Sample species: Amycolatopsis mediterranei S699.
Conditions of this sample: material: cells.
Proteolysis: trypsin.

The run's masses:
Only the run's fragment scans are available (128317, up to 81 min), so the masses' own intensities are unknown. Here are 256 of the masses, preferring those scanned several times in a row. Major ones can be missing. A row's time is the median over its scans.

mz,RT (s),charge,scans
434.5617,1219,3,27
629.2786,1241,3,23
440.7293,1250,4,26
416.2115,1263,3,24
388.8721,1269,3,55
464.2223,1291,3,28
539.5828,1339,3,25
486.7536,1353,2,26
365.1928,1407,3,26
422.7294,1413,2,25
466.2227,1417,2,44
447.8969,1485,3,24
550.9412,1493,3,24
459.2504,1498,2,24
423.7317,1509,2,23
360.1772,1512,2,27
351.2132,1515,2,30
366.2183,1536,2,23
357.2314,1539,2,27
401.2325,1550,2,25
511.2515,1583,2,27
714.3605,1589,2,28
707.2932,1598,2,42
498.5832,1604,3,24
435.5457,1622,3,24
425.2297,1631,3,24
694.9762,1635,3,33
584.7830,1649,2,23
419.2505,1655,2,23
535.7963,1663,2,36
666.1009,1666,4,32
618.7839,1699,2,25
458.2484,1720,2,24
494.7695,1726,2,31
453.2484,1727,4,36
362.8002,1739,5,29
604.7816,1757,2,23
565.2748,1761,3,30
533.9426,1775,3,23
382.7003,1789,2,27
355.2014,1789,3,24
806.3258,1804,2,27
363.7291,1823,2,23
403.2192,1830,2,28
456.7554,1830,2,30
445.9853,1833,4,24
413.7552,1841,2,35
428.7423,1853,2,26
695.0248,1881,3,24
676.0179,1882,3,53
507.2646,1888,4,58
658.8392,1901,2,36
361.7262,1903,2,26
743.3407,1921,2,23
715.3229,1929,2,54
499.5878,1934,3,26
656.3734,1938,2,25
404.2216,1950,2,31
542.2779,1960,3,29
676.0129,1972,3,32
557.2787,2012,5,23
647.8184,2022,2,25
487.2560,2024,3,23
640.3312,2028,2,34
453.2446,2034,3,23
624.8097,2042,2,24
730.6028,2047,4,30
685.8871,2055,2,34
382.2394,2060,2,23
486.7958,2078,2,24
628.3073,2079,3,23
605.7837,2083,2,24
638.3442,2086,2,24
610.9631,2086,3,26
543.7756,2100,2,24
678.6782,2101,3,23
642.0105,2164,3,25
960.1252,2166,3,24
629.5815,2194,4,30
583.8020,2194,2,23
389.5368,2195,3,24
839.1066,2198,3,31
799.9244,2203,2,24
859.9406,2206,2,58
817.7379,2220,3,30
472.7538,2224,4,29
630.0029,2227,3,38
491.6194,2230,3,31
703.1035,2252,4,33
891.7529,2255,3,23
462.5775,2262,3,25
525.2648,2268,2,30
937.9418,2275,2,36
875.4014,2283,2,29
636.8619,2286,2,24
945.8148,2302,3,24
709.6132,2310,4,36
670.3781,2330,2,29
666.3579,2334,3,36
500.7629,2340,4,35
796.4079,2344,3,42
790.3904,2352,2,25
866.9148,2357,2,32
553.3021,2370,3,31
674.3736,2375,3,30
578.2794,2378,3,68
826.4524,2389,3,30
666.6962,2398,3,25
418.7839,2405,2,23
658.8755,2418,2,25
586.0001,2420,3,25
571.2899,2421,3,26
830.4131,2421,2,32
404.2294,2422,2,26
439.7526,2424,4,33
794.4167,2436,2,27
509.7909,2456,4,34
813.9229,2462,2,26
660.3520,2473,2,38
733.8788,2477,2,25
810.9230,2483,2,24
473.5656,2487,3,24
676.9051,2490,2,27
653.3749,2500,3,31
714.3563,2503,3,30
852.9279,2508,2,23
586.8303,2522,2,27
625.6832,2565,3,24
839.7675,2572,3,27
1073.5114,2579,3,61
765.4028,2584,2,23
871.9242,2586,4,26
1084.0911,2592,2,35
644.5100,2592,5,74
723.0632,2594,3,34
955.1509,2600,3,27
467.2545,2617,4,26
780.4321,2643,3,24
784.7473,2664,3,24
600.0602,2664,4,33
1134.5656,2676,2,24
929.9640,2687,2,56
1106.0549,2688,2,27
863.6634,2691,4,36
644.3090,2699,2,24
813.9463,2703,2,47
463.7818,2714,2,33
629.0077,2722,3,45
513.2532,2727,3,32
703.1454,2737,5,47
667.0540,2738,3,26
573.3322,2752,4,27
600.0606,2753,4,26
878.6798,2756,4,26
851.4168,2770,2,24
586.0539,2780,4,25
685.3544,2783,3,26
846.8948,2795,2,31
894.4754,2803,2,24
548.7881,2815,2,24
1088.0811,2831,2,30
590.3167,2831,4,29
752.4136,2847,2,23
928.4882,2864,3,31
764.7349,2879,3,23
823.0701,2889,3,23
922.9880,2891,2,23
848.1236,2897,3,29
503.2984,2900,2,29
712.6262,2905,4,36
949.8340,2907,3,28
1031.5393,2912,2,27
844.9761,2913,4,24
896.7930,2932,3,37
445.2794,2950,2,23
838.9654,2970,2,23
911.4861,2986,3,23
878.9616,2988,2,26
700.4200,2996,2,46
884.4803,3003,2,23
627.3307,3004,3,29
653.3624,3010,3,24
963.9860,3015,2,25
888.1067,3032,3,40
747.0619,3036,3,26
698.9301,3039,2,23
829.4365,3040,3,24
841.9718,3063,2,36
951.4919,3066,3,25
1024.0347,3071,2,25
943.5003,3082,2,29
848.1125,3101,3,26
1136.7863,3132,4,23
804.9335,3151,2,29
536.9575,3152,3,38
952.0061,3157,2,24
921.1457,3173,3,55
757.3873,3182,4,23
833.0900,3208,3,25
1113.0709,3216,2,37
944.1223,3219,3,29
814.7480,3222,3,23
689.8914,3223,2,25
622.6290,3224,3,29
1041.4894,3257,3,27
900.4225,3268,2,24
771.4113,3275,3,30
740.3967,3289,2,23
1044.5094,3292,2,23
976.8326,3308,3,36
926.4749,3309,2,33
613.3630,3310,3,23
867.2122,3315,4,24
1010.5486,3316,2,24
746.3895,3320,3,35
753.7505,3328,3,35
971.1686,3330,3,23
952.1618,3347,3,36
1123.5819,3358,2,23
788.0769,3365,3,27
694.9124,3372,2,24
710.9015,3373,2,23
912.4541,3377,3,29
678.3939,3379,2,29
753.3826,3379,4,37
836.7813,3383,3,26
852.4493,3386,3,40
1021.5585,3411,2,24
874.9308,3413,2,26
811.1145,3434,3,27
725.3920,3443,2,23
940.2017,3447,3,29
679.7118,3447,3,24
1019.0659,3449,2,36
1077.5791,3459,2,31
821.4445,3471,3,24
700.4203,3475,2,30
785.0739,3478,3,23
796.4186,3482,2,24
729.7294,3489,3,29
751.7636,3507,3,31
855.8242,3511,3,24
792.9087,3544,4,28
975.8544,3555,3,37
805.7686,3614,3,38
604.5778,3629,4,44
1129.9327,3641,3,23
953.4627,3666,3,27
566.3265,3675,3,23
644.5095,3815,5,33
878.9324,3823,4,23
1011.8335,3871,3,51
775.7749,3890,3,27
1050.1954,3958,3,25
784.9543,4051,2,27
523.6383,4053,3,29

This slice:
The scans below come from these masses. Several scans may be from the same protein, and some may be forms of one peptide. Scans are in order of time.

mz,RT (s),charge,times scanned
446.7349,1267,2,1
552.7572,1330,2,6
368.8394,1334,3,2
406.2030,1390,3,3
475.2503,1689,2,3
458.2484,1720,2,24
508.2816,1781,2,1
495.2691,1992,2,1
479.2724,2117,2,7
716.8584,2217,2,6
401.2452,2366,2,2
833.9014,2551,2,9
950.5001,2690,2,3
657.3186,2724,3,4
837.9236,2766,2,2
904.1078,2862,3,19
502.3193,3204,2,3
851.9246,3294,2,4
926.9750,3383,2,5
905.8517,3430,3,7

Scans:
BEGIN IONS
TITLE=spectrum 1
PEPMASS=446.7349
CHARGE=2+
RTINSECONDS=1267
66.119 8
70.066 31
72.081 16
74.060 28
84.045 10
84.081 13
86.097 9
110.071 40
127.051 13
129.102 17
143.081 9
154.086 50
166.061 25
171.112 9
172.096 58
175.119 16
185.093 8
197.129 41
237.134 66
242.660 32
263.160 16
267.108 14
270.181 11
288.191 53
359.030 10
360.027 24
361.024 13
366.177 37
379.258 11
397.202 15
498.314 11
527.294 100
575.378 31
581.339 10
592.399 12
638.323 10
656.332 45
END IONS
Peptide candidates:
#1 VHEPTPGR | confident
What each peak is: 70.07 imm P, 72.08 imm V, 74.06 imm T, 84.05 imm E-H2O, 110.07 imm H, 175.12 y1, 237.13 b2, 267.11 internal HE, 366.18 b3, 397.20 y7++, 527.29 y5, 638.32 y6-H2O, 656.33 y6

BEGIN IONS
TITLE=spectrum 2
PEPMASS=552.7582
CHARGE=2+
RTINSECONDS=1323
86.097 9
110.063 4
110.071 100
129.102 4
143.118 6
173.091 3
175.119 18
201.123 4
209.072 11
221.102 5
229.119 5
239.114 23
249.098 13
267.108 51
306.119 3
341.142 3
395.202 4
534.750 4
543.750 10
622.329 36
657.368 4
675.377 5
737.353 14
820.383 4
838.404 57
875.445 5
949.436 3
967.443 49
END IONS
Peptide candidates:
#1 HETDVQYGR | confident
What each peak is: 110.07 imm H, 175.12 y1, 239.11 a2, 249.10 b2-H2O, 267.11 b2, 395.20 y3, 543.75 prec-H2O++, 622.33 y5, 737.35 y6, 838.40 y7, 949.44 y8-H2O, 967.44 y8

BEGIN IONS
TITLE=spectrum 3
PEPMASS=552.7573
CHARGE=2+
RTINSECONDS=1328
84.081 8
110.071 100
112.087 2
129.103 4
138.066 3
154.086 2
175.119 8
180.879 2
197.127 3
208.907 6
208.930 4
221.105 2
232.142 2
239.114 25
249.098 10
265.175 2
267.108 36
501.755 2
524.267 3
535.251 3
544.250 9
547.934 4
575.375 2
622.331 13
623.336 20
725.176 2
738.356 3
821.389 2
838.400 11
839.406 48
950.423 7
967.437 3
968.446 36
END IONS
The same precursor as scan 2 and at about the same time. Recurring here: that scan's b2, y1, y5, y7 and y8.
Peptide candidates:
#1 HETDVQYGR | confident
What each peak is: 110.07 imm H, 112.09 imm R-NH3, 175.12 y1, 232.14 y2, 239.11 a2, 249.10 b2-H2O, 267.11 b2, 544.25 prec-NH3++, 622.33 y5, 821.39 y7-NH3, 838.40 y7, 950.42 y8-NH3, 967.44 y8

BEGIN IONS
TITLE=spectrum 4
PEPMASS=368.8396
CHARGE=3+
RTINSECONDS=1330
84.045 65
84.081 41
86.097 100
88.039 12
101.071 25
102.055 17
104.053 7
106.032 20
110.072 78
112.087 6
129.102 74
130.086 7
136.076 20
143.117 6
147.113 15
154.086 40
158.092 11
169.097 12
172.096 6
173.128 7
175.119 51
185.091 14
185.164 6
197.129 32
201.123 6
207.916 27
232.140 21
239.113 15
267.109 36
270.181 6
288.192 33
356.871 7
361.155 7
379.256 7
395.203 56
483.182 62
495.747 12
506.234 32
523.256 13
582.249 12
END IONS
Same neutral mass as scan 3, at another charge and at about the same time. Shared peaks include that scan's b2, y1 and y2.
Peptide candidates:
#1 HETDVQYGR | confident
What each peak is: 84.05 imm E-H2O, 88.04 imm D, 101.07 imm Q, 102.06 imm E, 110.07 imm H, 112.09 imm R-NH3, 136.08 imm Y, 158.09 y1-NH3, 175.12 y1, 232.14 y2, 239.11 a2, 267.11 b2, 395.20 y3, 483.18 b4, 506.23 y4-NH3, 523.26 y4, 582.25 b5

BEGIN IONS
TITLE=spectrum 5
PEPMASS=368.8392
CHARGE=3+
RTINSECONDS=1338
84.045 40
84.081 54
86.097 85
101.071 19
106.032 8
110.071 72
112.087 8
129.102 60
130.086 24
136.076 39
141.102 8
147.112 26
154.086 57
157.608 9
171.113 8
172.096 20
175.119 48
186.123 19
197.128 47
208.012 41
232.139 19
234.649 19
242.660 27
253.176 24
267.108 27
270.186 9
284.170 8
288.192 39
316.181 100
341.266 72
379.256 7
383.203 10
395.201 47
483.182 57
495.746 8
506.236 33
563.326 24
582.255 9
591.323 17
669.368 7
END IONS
The same precursor as scan 4 and at about the same time. Shared peaks include scan 4's b2, b4, b5, y1, y2 and y3.
Peptide candidates:
#1 HETDVQYGR | confident
What each peak is: 84.05 imm E-H2O, 101.07 imm Q, 110.07 imm H, 112.09 imm R-NH3, 136.08 imm Y, 175.12 y1, 232.14 y2, 267.11 b2, 395.20 y3, 483.18 b4, 506.24 y4-NH3, 582.26 b5

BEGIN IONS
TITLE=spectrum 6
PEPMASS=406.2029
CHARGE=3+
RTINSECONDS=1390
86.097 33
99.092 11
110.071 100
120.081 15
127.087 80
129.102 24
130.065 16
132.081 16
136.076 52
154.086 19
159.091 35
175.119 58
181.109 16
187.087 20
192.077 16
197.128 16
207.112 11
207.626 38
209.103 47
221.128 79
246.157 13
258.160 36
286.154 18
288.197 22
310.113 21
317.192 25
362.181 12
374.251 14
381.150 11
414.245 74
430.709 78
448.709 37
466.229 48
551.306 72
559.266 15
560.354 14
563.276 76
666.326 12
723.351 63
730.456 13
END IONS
Peptide candidates:
#1 VWAHGDHPAAR | confident
What each peak is: 110.07 imm H, 159.09 imm W, 175.12 y1, 181.11 internal AH-CO, 207.63 y4++, 209.10 internal AH, 246.16 y2, 258.16 a2, 286.15 b2, 310.11 internal HGD, 317.19 y3, 362.18 y7++, 381.15 internal AHGD, 414.25 y4, 430.71 y8++, 466.23 y9++, 551.31 y5, 559.27 y10++, 666.33 y6, 723.35 y7

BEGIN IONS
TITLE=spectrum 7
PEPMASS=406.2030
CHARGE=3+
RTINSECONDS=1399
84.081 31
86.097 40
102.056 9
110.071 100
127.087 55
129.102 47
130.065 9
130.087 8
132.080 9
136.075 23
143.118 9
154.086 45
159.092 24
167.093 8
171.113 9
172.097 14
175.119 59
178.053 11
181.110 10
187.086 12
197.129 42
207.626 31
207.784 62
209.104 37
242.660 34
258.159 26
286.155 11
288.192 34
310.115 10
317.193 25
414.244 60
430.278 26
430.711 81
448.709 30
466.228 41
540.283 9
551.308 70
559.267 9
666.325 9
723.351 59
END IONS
Same precursor as scan 6 and at about the same time. Recurring here: that scan's y4, y4++, y5, y6, y7, y8++, y9++ and y10++.
Peptide candidates:
#1 VWAHGDHPAAR | confident
What each peak is: 110.07 imm H, 159.09 imm W, 175.12 y1, 181.11 internal AH-CO, 207.63 y4++, 209.10 internal AH, 258.16 a2, 286.16 b2, 310.12 internal HGD, 317.19 y3, 414.24 y4, 430.71 y8++, 466.23 y9++, 551.31 y5, 559.27 y10++, 666.33 y6, 723.35 y7

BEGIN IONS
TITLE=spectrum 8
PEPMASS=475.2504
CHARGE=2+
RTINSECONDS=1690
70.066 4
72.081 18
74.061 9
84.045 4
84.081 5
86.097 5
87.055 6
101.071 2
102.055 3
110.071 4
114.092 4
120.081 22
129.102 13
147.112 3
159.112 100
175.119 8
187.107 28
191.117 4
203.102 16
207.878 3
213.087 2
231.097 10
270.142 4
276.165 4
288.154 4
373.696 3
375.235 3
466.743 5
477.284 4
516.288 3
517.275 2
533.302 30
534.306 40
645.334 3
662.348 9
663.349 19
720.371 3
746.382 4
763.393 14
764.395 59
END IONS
Peptide candidates: no reliable match

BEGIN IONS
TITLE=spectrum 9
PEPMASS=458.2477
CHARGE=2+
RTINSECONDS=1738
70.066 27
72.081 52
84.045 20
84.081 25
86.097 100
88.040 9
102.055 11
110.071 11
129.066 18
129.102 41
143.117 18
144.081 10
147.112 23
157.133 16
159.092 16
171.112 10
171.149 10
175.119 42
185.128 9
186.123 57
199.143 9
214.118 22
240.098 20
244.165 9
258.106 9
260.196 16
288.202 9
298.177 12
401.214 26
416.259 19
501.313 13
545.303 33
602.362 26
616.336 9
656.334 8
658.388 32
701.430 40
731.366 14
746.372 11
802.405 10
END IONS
Peptide candidates:
#1 IADDALAAR | probable
What each peak is: 86.10 imm L/I, 88.04 imm D, 157.13 a2, 175.12 y1, 185.13 b2, 501.31 y5, 616.34 y6, 731.37 y7, 802.41 y8

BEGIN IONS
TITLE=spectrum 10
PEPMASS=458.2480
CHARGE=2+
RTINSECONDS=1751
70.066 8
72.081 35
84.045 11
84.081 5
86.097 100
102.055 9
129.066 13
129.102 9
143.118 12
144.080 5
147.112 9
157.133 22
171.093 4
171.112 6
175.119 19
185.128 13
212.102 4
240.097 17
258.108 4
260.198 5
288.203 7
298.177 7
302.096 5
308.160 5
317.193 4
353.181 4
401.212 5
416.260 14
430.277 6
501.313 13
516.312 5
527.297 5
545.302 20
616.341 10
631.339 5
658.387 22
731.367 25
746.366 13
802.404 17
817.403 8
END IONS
Same precursor as scan 9 and at about the same time. The peaks in common include that scan's b2, y1, y5, y6, y7 and y8.
Peptide candidates:
#1 IADDALAAR | confident
What each peak is: 86.10 imm L/I, 157.13 a2, 175.12 y1, 185.13 b2, 302.10 internal ADD, 317.19 y3, 430.28 y4, 501.31 y5, 616.34 y6, 731.37 y7, 802.40 y8
Likely also present: VADDLVER [z=2] - 171.11 b2, 516.31 y4, 631.34 y5, 746.37 y6, 817.40 y7

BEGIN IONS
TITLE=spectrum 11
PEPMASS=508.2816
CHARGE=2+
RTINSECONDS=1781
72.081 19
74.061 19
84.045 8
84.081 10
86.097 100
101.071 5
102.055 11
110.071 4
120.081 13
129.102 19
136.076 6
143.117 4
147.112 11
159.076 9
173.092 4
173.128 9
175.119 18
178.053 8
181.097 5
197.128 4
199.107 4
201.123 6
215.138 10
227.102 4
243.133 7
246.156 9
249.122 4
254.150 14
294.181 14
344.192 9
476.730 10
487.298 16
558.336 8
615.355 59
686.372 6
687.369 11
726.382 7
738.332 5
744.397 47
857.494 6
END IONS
Peptide candidates:
#1 ASIEGAGGVVR | confident
What each peak is: 72.08 imm V, 84.05 imm E-H2O, 86.10 imm L/I, 102.06 imm E, 159.08 b2, 173.13 internal SI-CO, 175.12 y1, 201.12 internal SI, 215.14 internal IE-CO, 243.13 internal IE, 254.15 b3-H2O, 487.30 y5, 558.34 y6, 615.36 y7, 726.38 y8-H2O, 744.40 y8, 857.49 y9

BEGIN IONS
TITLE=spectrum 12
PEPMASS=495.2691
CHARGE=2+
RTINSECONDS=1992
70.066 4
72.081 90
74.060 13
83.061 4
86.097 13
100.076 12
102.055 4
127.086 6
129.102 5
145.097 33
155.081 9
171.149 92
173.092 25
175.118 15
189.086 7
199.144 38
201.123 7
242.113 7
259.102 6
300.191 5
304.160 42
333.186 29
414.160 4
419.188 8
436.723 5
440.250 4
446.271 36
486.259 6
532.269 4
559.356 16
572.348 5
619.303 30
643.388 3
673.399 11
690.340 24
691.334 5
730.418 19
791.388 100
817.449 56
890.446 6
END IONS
Peptide candidates:
#1 VVTASIDER | confident
What each peak is: 72.08 imm V, 74.06 imm T, 86.10 imm L/I, 102.06 imm E, 171.15 a2, 175.12 y1, 199.14 b2, 201.12 internal VT, 300.19 b3, 304.16 y2, 419.19 y3, 436.72 y8-H2O++, 440.25 b5-H2O, 486.26 prec-H2O++, 532.27 y4, 619.30 y5, 690.34 y6, 791.39 y7
Likely also present: ATSGNLIASR [z=2] - 173.09 b2, 333.19 y3, 446.27 y4, 559.36 y5, 673.40 y6, 730.42 y7, 817.45 y8

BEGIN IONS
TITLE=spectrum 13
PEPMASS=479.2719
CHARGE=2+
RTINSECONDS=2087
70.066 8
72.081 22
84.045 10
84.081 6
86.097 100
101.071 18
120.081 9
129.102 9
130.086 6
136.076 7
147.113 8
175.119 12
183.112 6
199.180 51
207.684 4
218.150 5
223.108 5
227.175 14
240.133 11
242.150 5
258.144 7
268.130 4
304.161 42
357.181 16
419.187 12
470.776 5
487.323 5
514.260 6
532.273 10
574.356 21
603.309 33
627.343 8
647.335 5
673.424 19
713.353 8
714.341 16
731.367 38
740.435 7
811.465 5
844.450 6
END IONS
Peptide candidates:
#1 LLQALDER | confident
What each peak is: 84.05 imm E-H2O, 86.10 imm L/I, 101.07 imm Q, 175.12 y1, 199.18 a2, 227.18 b2, 242.15 internal LQ, 304.16 y2, 357.18 y6-H2O++, 419.19 y3, 514.26 y4-H2O, 532.27 y4, 603.31 y5, 713.35 y6-H2O, 714.34 y6-NH3, 731.37 y6, 844.45 y7

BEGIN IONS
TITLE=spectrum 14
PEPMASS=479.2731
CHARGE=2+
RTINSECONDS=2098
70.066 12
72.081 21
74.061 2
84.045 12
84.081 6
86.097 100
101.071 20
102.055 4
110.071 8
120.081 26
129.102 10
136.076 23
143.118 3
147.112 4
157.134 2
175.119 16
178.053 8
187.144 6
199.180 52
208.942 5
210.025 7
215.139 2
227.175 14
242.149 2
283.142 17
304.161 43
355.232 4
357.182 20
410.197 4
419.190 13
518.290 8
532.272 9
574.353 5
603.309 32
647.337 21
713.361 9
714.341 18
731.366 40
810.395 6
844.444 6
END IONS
Same precursor as scan 13 and at about the same time. Shared peaks include scan 13's b2, y1, y2, y3, y4, y5, y6 and y7.
Peptide candidates:
#1 LLQALDER | confident
What each peak is: 84.05 imm E-H2O, 86.10 imm L/I, 101.07 imm Q, 102.06 imm E, 175.12 y1, 199.18 a2, 227.18 b2, 242.15 internal LQ, 304.16 y2, 355.23 b3, 357.18 y6-H2O++, 419.19 y3, 532.27 y4, 603.31 y5, 713.36 y6-H2O, 714.34 y6-NH3, 731.37 y6, 844.44 y7

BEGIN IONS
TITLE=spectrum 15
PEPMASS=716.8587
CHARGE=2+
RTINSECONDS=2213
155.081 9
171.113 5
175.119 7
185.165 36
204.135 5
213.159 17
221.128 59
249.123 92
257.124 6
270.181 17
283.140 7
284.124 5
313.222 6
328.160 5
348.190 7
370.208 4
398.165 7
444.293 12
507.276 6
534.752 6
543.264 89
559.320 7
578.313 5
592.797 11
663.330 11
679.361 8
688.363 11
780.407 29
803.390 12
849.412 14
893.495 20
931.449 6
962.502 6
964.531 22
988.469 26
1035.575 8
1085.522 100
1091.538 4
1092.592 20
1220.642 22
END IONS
Peptide candidates:
#1 TFVPGQDEDAVVR | confident
What each peak is: 155.08 internal PG, 171.11 internal AV, 175.12 y1, 221.13 a2, 249.12 b2, 283.14 internal PGQ, 348.19 b3, 398.17 internal PGQD, 444.29 y4, 534.75 y10-NH3++, 543.26 y10++, 559.32 y5, 592.80 y11++, 688.36 y6, 803.39 y7, 931.45 y8, 988.47 y9, 1085.52 y10
Likely also present: VLGAGAAITTATSTAK [z=2] - 213.16 b2, 270.18 b3, 507.28 y5, 578.31 y6, 679.36 y7, 780.41 y8, 893.50 y9, 964.53 y10, 1035.58 y11, 1092.59 y12, 1220.64 y14

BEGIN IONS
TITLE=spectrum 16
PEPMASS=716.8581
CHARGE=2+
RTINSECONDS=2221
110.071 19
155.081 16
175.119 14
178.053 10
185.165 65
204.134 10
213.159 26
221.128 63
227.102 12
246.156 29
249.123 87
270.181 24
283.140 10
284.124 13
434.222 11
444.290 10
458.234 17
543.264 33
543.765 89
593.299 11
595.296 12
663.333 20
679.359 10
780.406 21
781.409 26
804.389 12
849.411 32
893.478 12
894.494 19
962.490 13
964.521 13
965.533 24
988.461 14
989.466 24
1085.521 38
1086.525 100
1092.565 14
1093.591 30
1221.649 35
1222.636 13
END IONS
The same precursor as scan 15 and at about the same time. The peaks in common include scan 15's b2, y1, y4, y9, y10 and y10++.
Peptide candidates:
#1 TFVPGQDEDAVVR | probable
What each peak is: 175.12 y1, 221.13 a2, 249.12 b2, 270.18 internal AVV, 283.14 internal PGQ, 444.29 y4, 543.26 y10++, 988.46 y9, 1085.52 y10
Likely also present: STGPELWTQTEGK [z=2] - 204.13 y2, 434.22 y4, 663.33 y6, 849.41 y7, 962.49 y8

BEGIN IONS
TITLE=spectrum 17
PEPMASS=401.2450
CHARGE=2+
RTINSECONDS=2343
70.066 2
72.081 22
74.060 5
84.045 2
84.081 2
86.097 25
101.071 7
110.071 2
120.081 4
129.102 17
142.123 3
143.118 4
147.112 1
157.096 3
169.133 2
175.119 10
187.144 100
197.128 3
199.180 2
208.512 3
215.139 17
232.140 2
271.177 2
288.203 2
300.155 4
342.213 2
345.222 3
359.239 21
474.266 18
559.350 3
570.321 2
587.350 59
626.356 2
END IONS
Peptide candidates:
#1 TIIDALR | probable
What each peak is: 74.06 a1, 86.10 imm L/I, 175.12 y1, 187.14 a2, 197.13 b2-H2O, 215.14 b2, 271.18 y2-NH3, 288.20 y2, 300.16 internal IDA, 342.21 y3-NH3, 359.24 y3, 474.27 y4, 570.32 y5-NH3, 587.35 y5

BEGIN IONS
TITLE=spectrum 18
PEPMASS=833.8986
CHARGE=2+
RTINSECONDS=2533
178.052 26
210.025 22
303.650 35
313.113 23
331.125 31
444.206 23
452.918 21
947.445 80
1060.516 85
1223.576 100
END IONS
Peptide candidates:
#1 DSQLYLDDDTAIAAR | probable
What each peak is: 313.11 b3-H2O, 331.13 b3, 444.21 b4, 947.45 y9, 1060.52 y10, 1223.58 y11

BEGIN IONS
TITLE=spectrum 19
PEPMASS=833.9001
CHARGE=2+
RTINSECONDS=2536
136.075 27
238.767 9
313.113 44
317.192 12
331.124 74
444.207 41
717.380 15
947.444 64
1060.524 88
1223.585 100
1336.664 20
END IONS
The same precursor as scan 18 and at about the same time. Recurring here: scan 18's b3, b4, y9, y10 and y11.
Peptide candidates:
#1 DSQLYLDDDTAIAAR | probable
What each peak is: 136.08 imm Y, 313.11 b3-H2O, 317.19 y3, 331.12 b3, 444.21 b4, 717.38 y7, 947.44 y9, 1060.52 y10, 1223.59 y11, 1336.66 y12

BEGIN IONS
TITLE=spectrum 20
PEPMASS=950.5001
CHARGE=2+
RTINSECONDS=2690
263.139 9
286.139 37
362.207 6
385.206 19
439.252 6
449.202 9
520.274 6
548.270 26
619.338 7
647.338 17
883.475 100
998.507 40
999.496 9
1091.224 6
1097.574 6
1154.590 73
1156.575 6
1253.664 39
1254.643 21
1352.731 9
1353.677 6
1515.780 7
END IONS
Peptide candidates:
#1 VGEVYVVGVDPAAQGGGLGR | probable
What each peak is: 263.14 internal VY, 286.14 b3, 362.21 internal VYV, 385.21 b4, 449.20 internal GEVY, 520.27 a5, 548.27 b5, 647.34 b6, 883.48 y10, 998.51 y11, 1097.57 y12, 1154.59 y13, 1253.66 y14, 1352.73 y15, 1515.78 y16

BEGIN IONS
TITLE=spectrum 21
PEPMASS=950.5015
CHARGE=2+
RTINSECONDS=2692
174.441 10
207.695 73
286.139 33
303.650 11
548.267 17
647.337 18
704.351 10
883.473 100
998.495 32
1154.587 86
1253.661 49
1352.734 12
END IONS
The same precursor as scan 20 and at about the same time. The peaks in common include that scan's b3, b5, b6, y10, y11, y13, y14 and y15.
Peptide candidates:
#1 VGEVYVVGVDPAAQGGGLGR | probable
What each peak is: 286.14 b3, 548.27 b5, 647.34 b6, 883.47 y10, 998.50 y11, 1154.59 y13, 1253.66 y14, 1352.73 y15

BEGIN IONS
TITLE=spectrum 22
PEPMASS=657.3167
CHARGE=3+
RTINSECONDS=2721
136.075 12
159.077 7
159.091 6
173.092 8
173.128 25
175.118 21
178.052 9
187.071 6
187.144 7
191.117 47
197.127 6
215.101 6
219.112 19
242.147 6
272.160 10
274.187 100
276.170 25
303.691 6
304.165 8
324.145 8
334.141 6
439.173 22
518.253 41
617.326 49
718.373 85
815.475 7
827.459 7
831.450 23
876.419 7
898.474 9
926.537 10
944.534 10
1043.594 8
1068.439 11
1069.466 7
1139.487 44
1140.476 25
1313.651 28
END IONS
Peptide candidates:
#1 AFDWHPEQGALTVEDVR | confident
What each peak is: 159.09 imm W, 175.12 y1, 191.12 a2, 215.10 internal DV, 219.11 b2, 242.15 internal GAL, 274.19 y2, 324.15 internal WH, 334.14 b3, 439.17 internal DWH, 518.25 y4, 617.33 y5, 718.37 y6, 831.45 y7, 876.42 y15++, 1068.44 b9, 1139.49 b10, 1313.65 y12

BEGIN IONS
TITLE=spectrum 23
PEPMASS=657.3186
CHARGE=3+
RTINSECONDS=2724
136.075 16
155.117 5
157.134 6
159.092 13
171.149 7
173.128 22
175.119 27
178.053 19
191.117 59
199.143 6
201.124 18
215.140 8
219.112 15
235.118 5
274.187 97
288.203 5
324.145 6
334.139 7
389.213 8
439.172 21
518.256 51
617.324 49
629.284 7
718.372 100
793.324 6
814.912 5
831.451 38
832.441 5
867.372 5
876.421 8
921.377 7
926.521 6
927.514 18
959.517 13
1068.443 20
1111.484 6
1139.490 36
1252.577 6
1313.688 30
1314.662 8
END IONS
Same precursor as scan 22 and at about the same time. The peaks in common include scan 22's b10, y1, y2, y4, y5, y6, y7 and y15++.
Peptide candidates:
#1 AFDWHPEQGALTVEDVR | confident
What each peak is: 159.09 imm W, 173.13 internal TV-CO, 175.12 y1, 191.12 a2, 201.12 internal TV, 215.14 internal LT, 219.11 b2, 235.12 internal HP, 274.19 y2, 324.15 internal WH, 334.14 b3, 389.21 y3, 439.17 internal DWH, 518.26 y4, 617.32 y5, 718.37 y6, 831.45 y7, 876.42 y15++, 959.52 y9, 1068.44 b9, 1139.49 b10, 1252.58 b11

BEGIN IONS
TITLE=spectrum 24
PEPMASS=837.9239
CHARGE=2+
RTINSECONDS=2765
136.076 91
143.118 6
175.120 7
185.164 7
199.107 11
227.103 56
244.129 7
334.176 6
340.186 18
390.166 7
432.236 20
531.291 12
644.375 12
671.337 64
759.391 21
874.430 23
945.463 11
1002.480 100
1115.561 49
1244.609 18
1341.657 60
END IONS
Peptide candidates:
#1 GLYPELGADDIEQVR | confident
What each peak is: 136.08 imm Y, 143.12 a2, 175.12 y1, 199.11 internal PE-CO, 227.10 internal PE, 334.18 b3, 340.19 internal PEL, 390.17 internal YPE, 531.29 y4, 644.38 y5, 671.34 y12++, 759.39 y6, 874.43 y7, 945.46 y8, 1002.48 y9, 1115.56 y10, 1244.61 y11, 1341.66 y12

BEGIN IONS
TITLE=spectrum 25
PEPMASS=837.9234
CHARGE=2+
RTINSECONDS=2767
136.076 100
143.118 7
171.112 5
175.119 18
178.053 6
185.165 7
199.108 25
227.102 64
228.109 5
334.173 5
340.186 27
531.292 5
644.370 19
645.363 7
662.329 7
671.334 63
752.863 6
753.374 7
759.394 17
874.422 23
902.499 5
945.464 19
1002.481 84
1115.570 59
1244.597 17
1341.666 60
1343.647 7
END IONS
The same precursor as scan 24 and at about the same time. The peaks in common include scan 24's y6, y7, y8, y9, y10, y11, y12 and y12++.
Peptide candidates:
#1 GLYPELGADDIEQVR | confident
What each peak is: 136.08 imm Y, 143.12 a2, 171.11 b2, 175.12 y1, 199.11 internal PE-CO, 227.10 internal PE, 334.17 b3, 340.19 internal PEL, 531.29 y4, 644.37 y5, 662.33 y12-H2O++, 671.33 y12++, 752.86 y13++, 759.39 y6, 874.42 y7, 945.46 y8, 1002.48 y9, 1115.57 y10, 1244.60 y11, 1341.67 y12

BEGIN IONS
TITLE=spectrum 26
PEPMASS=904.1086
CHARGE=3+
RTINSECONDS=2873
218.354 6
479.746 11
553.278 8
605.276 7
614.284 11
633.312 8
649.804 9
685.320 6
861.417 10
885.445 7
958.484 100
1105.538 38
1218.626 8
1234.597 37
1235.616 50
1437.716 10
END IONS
Peptide candidates: unknown

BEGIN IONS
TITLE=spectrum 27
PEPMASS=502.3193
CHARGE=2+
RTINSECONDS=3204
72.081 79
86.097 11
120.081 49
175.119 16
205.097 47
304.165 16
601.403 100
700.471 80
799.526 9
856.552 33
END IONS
Peptide candidates:
#1 FGVVSLLLR | confident
What each peak is: 72.08 imm V, 86.10 imm L/I, 120.08 imm F, 175.12 y1, 205.10 b2, 304.17 b3, 601.40 y5, 700.47 y6, 799.53 y7, 856.55 y8

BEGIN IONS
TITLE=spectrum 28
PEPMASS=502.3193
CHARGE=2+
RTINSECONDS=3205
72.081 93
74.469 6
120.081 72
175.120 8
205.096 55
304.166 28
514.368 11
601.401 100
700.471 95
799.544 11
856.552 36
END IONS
The same precursor as scan 27 and at about the same time. Recurring here: scan 27's b2, b3, y1, y5, y6, y7 and y8.
Peptide candidates:
#1 FGVVSLLLR | confident
What each peak is: 72.08 imm V, 120.08 imm F, 175.12 y1, 205.10 b2, 304.17 b3, 514.37 y4, 601.40 y5, 700.47 y6, 799.54 y7, 856.55 y8

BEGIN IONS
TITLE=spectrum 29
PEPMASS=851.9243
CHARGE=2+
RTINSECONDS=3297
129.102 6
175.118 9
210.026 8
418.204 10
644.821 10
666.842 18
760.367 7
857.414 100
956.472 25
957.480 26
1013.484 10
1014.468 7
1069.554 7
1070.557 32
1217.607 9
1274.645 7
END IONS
Peptide candidates:
#1 LNDSGFIVPGLGDAGDR | probable
What each peak is: 175.12 y1, 418.20 y4, 760.37 y8, 857.41 y9, 956.47 y10, 957.48 y10 isotope, 1069.55 y11

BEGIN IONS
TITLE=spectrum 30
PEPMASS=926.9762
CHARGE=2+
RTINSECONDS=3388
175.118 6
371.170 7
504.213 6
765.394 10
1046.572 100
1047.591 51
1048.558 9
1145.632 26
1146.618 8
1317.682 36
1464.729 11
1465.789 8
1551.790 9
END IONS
Peptide candidates:
#1 FGPSFGDVPALYLWQR | probable
What each peak is: 175.12 y1, 371.17 b4-H2O, 765.39 y5, 1046.57 y8, 1145.63 y9, 1317.68 y11, 1464.73 y12, 1551.79 y13

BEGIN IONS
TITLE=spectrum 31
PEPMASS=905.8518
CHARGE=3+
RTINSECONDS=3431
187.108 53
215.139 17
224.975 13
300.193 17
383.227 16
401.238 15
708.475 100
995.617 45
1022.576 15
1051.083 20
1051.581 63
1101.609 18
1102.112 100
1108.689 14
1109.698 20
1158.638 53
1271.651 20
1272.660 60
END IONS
Peptide candidates:
#1 SVLTLTGGEVLDADHVISTVPLPLLR | probable
What each peak is: 187.11 b2, 215.14 internal LT, 300.19 b3, 383.23 b4-H2O, 401.24 b4, 708.48 y6, 995.62 y9, 1022.58 y19++, 1051.08 y20++, 1101.61 y21++

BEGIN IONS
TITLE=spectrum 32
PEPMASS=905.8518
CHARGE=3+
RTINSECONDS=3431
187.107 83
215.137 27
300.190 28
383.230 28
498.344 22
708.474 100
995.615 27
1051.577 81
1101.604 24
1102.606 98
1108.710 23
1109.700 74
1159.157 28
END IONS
The same precursor as scan 31 and at about the same time. The peaks in common include that scan's b2, b3, y6, y9 and y21++.
Peptide candidates:
#1 SVLTLTGGEVLDADHVISTVPLPLLR | probable
What each peak is: 187.11 b2, 215.14 internal LT, 300.19 b3, 383.23 b4-H2O, 498.34 y4, 708.47 y6, 995.62 y9, 1101.60 y21++, 1108.71 y10

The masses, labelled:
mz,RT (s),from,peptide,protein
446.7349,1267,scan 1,VHEPTPGR,mshD
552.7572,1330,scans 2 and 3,HETDVQYGR,mshD
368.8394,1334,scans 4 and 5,HETDVQYGR,mshD
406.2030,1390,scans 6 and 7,VWAHGDHPAAR,mshD
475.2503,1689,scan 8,unassigned,-
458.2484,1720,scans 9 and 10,IADDALAAR,Amine oxidase domain-containing protein (A0A9R0UCM7)
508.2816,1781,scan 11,ASIEGAGGVVR,Amine oxidase domain-containing protein (A0A9R0UCM7)
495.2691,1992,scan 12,VVTASIDER,upp
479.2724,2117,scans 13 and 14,LLQALDER,mshD
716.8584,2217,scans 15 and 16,TFVPGQDEDAVVR,mshD
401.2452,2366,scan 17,TIIDALR,Amine oxidase domain-containing protein (A0A9R0UCM7)
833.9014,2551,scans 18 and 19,DSQLYLDDDTAIAAR,Amine oxidase domain-containing protein (A0A9R0UCM7)
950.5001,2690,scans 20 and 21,VGEVYVVGVDPAAQGGGLGR,mshD
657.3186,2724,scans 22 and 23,AFDWHPEQGALTVEDVR,mshD
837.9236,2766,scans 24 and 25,GLYPELGADDIEQVR,Amine oxidase domain-containing protein (A0A9R0UCM7)
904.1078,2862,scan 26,unassigned,-
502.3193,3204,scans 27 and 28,FGVVSLLLR,Amine oxidase domain-containing protein (A0A9R0UCM7)
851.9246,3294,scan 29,LNDSGFIVPGLGDAGDR,upp
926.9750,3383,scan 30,FGPSFGDVPALYLWQR,Amine oxidase domain-containing protein (A0A9R0UCM7)
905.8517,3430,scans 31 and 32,SVLTLTGGEVLDADHVISTVPLPLLR,Amine oxidase domain-containing protein (A0A9R0UCM7)

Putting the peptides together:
- Scans 1, 2, 3, 4, 5, 6, 7, 13, 14, 15, 16, 20, 21, 22 and 23: 7 peptides of Mycothiol acetyltransferase (mshD, A0A9R0P7L9). These scans cover residues 94-101, 108-118, 157-169, 174-190, 220-227, 233-252 and 293-301 of its 301 residues.
- Scans 9, 10, 11, 17, 18, 19, 24, 25, 27, 28, 30, 31 and 32: 8 peptides of Amine oxidase domain-containing protein (RAM_38060, A0A9R0UCM7). These scans cover residues 120-128, 166-181, 200-217, 232-257, 259-267, 332-346 and 353-367 of its 436 residues.
- Scans 12 and 29: 2 peptides of Uracil phosphoribosyltransferase (upp, A0A9R0NRP6). These scans cover residues 177-202 of its 207 residues.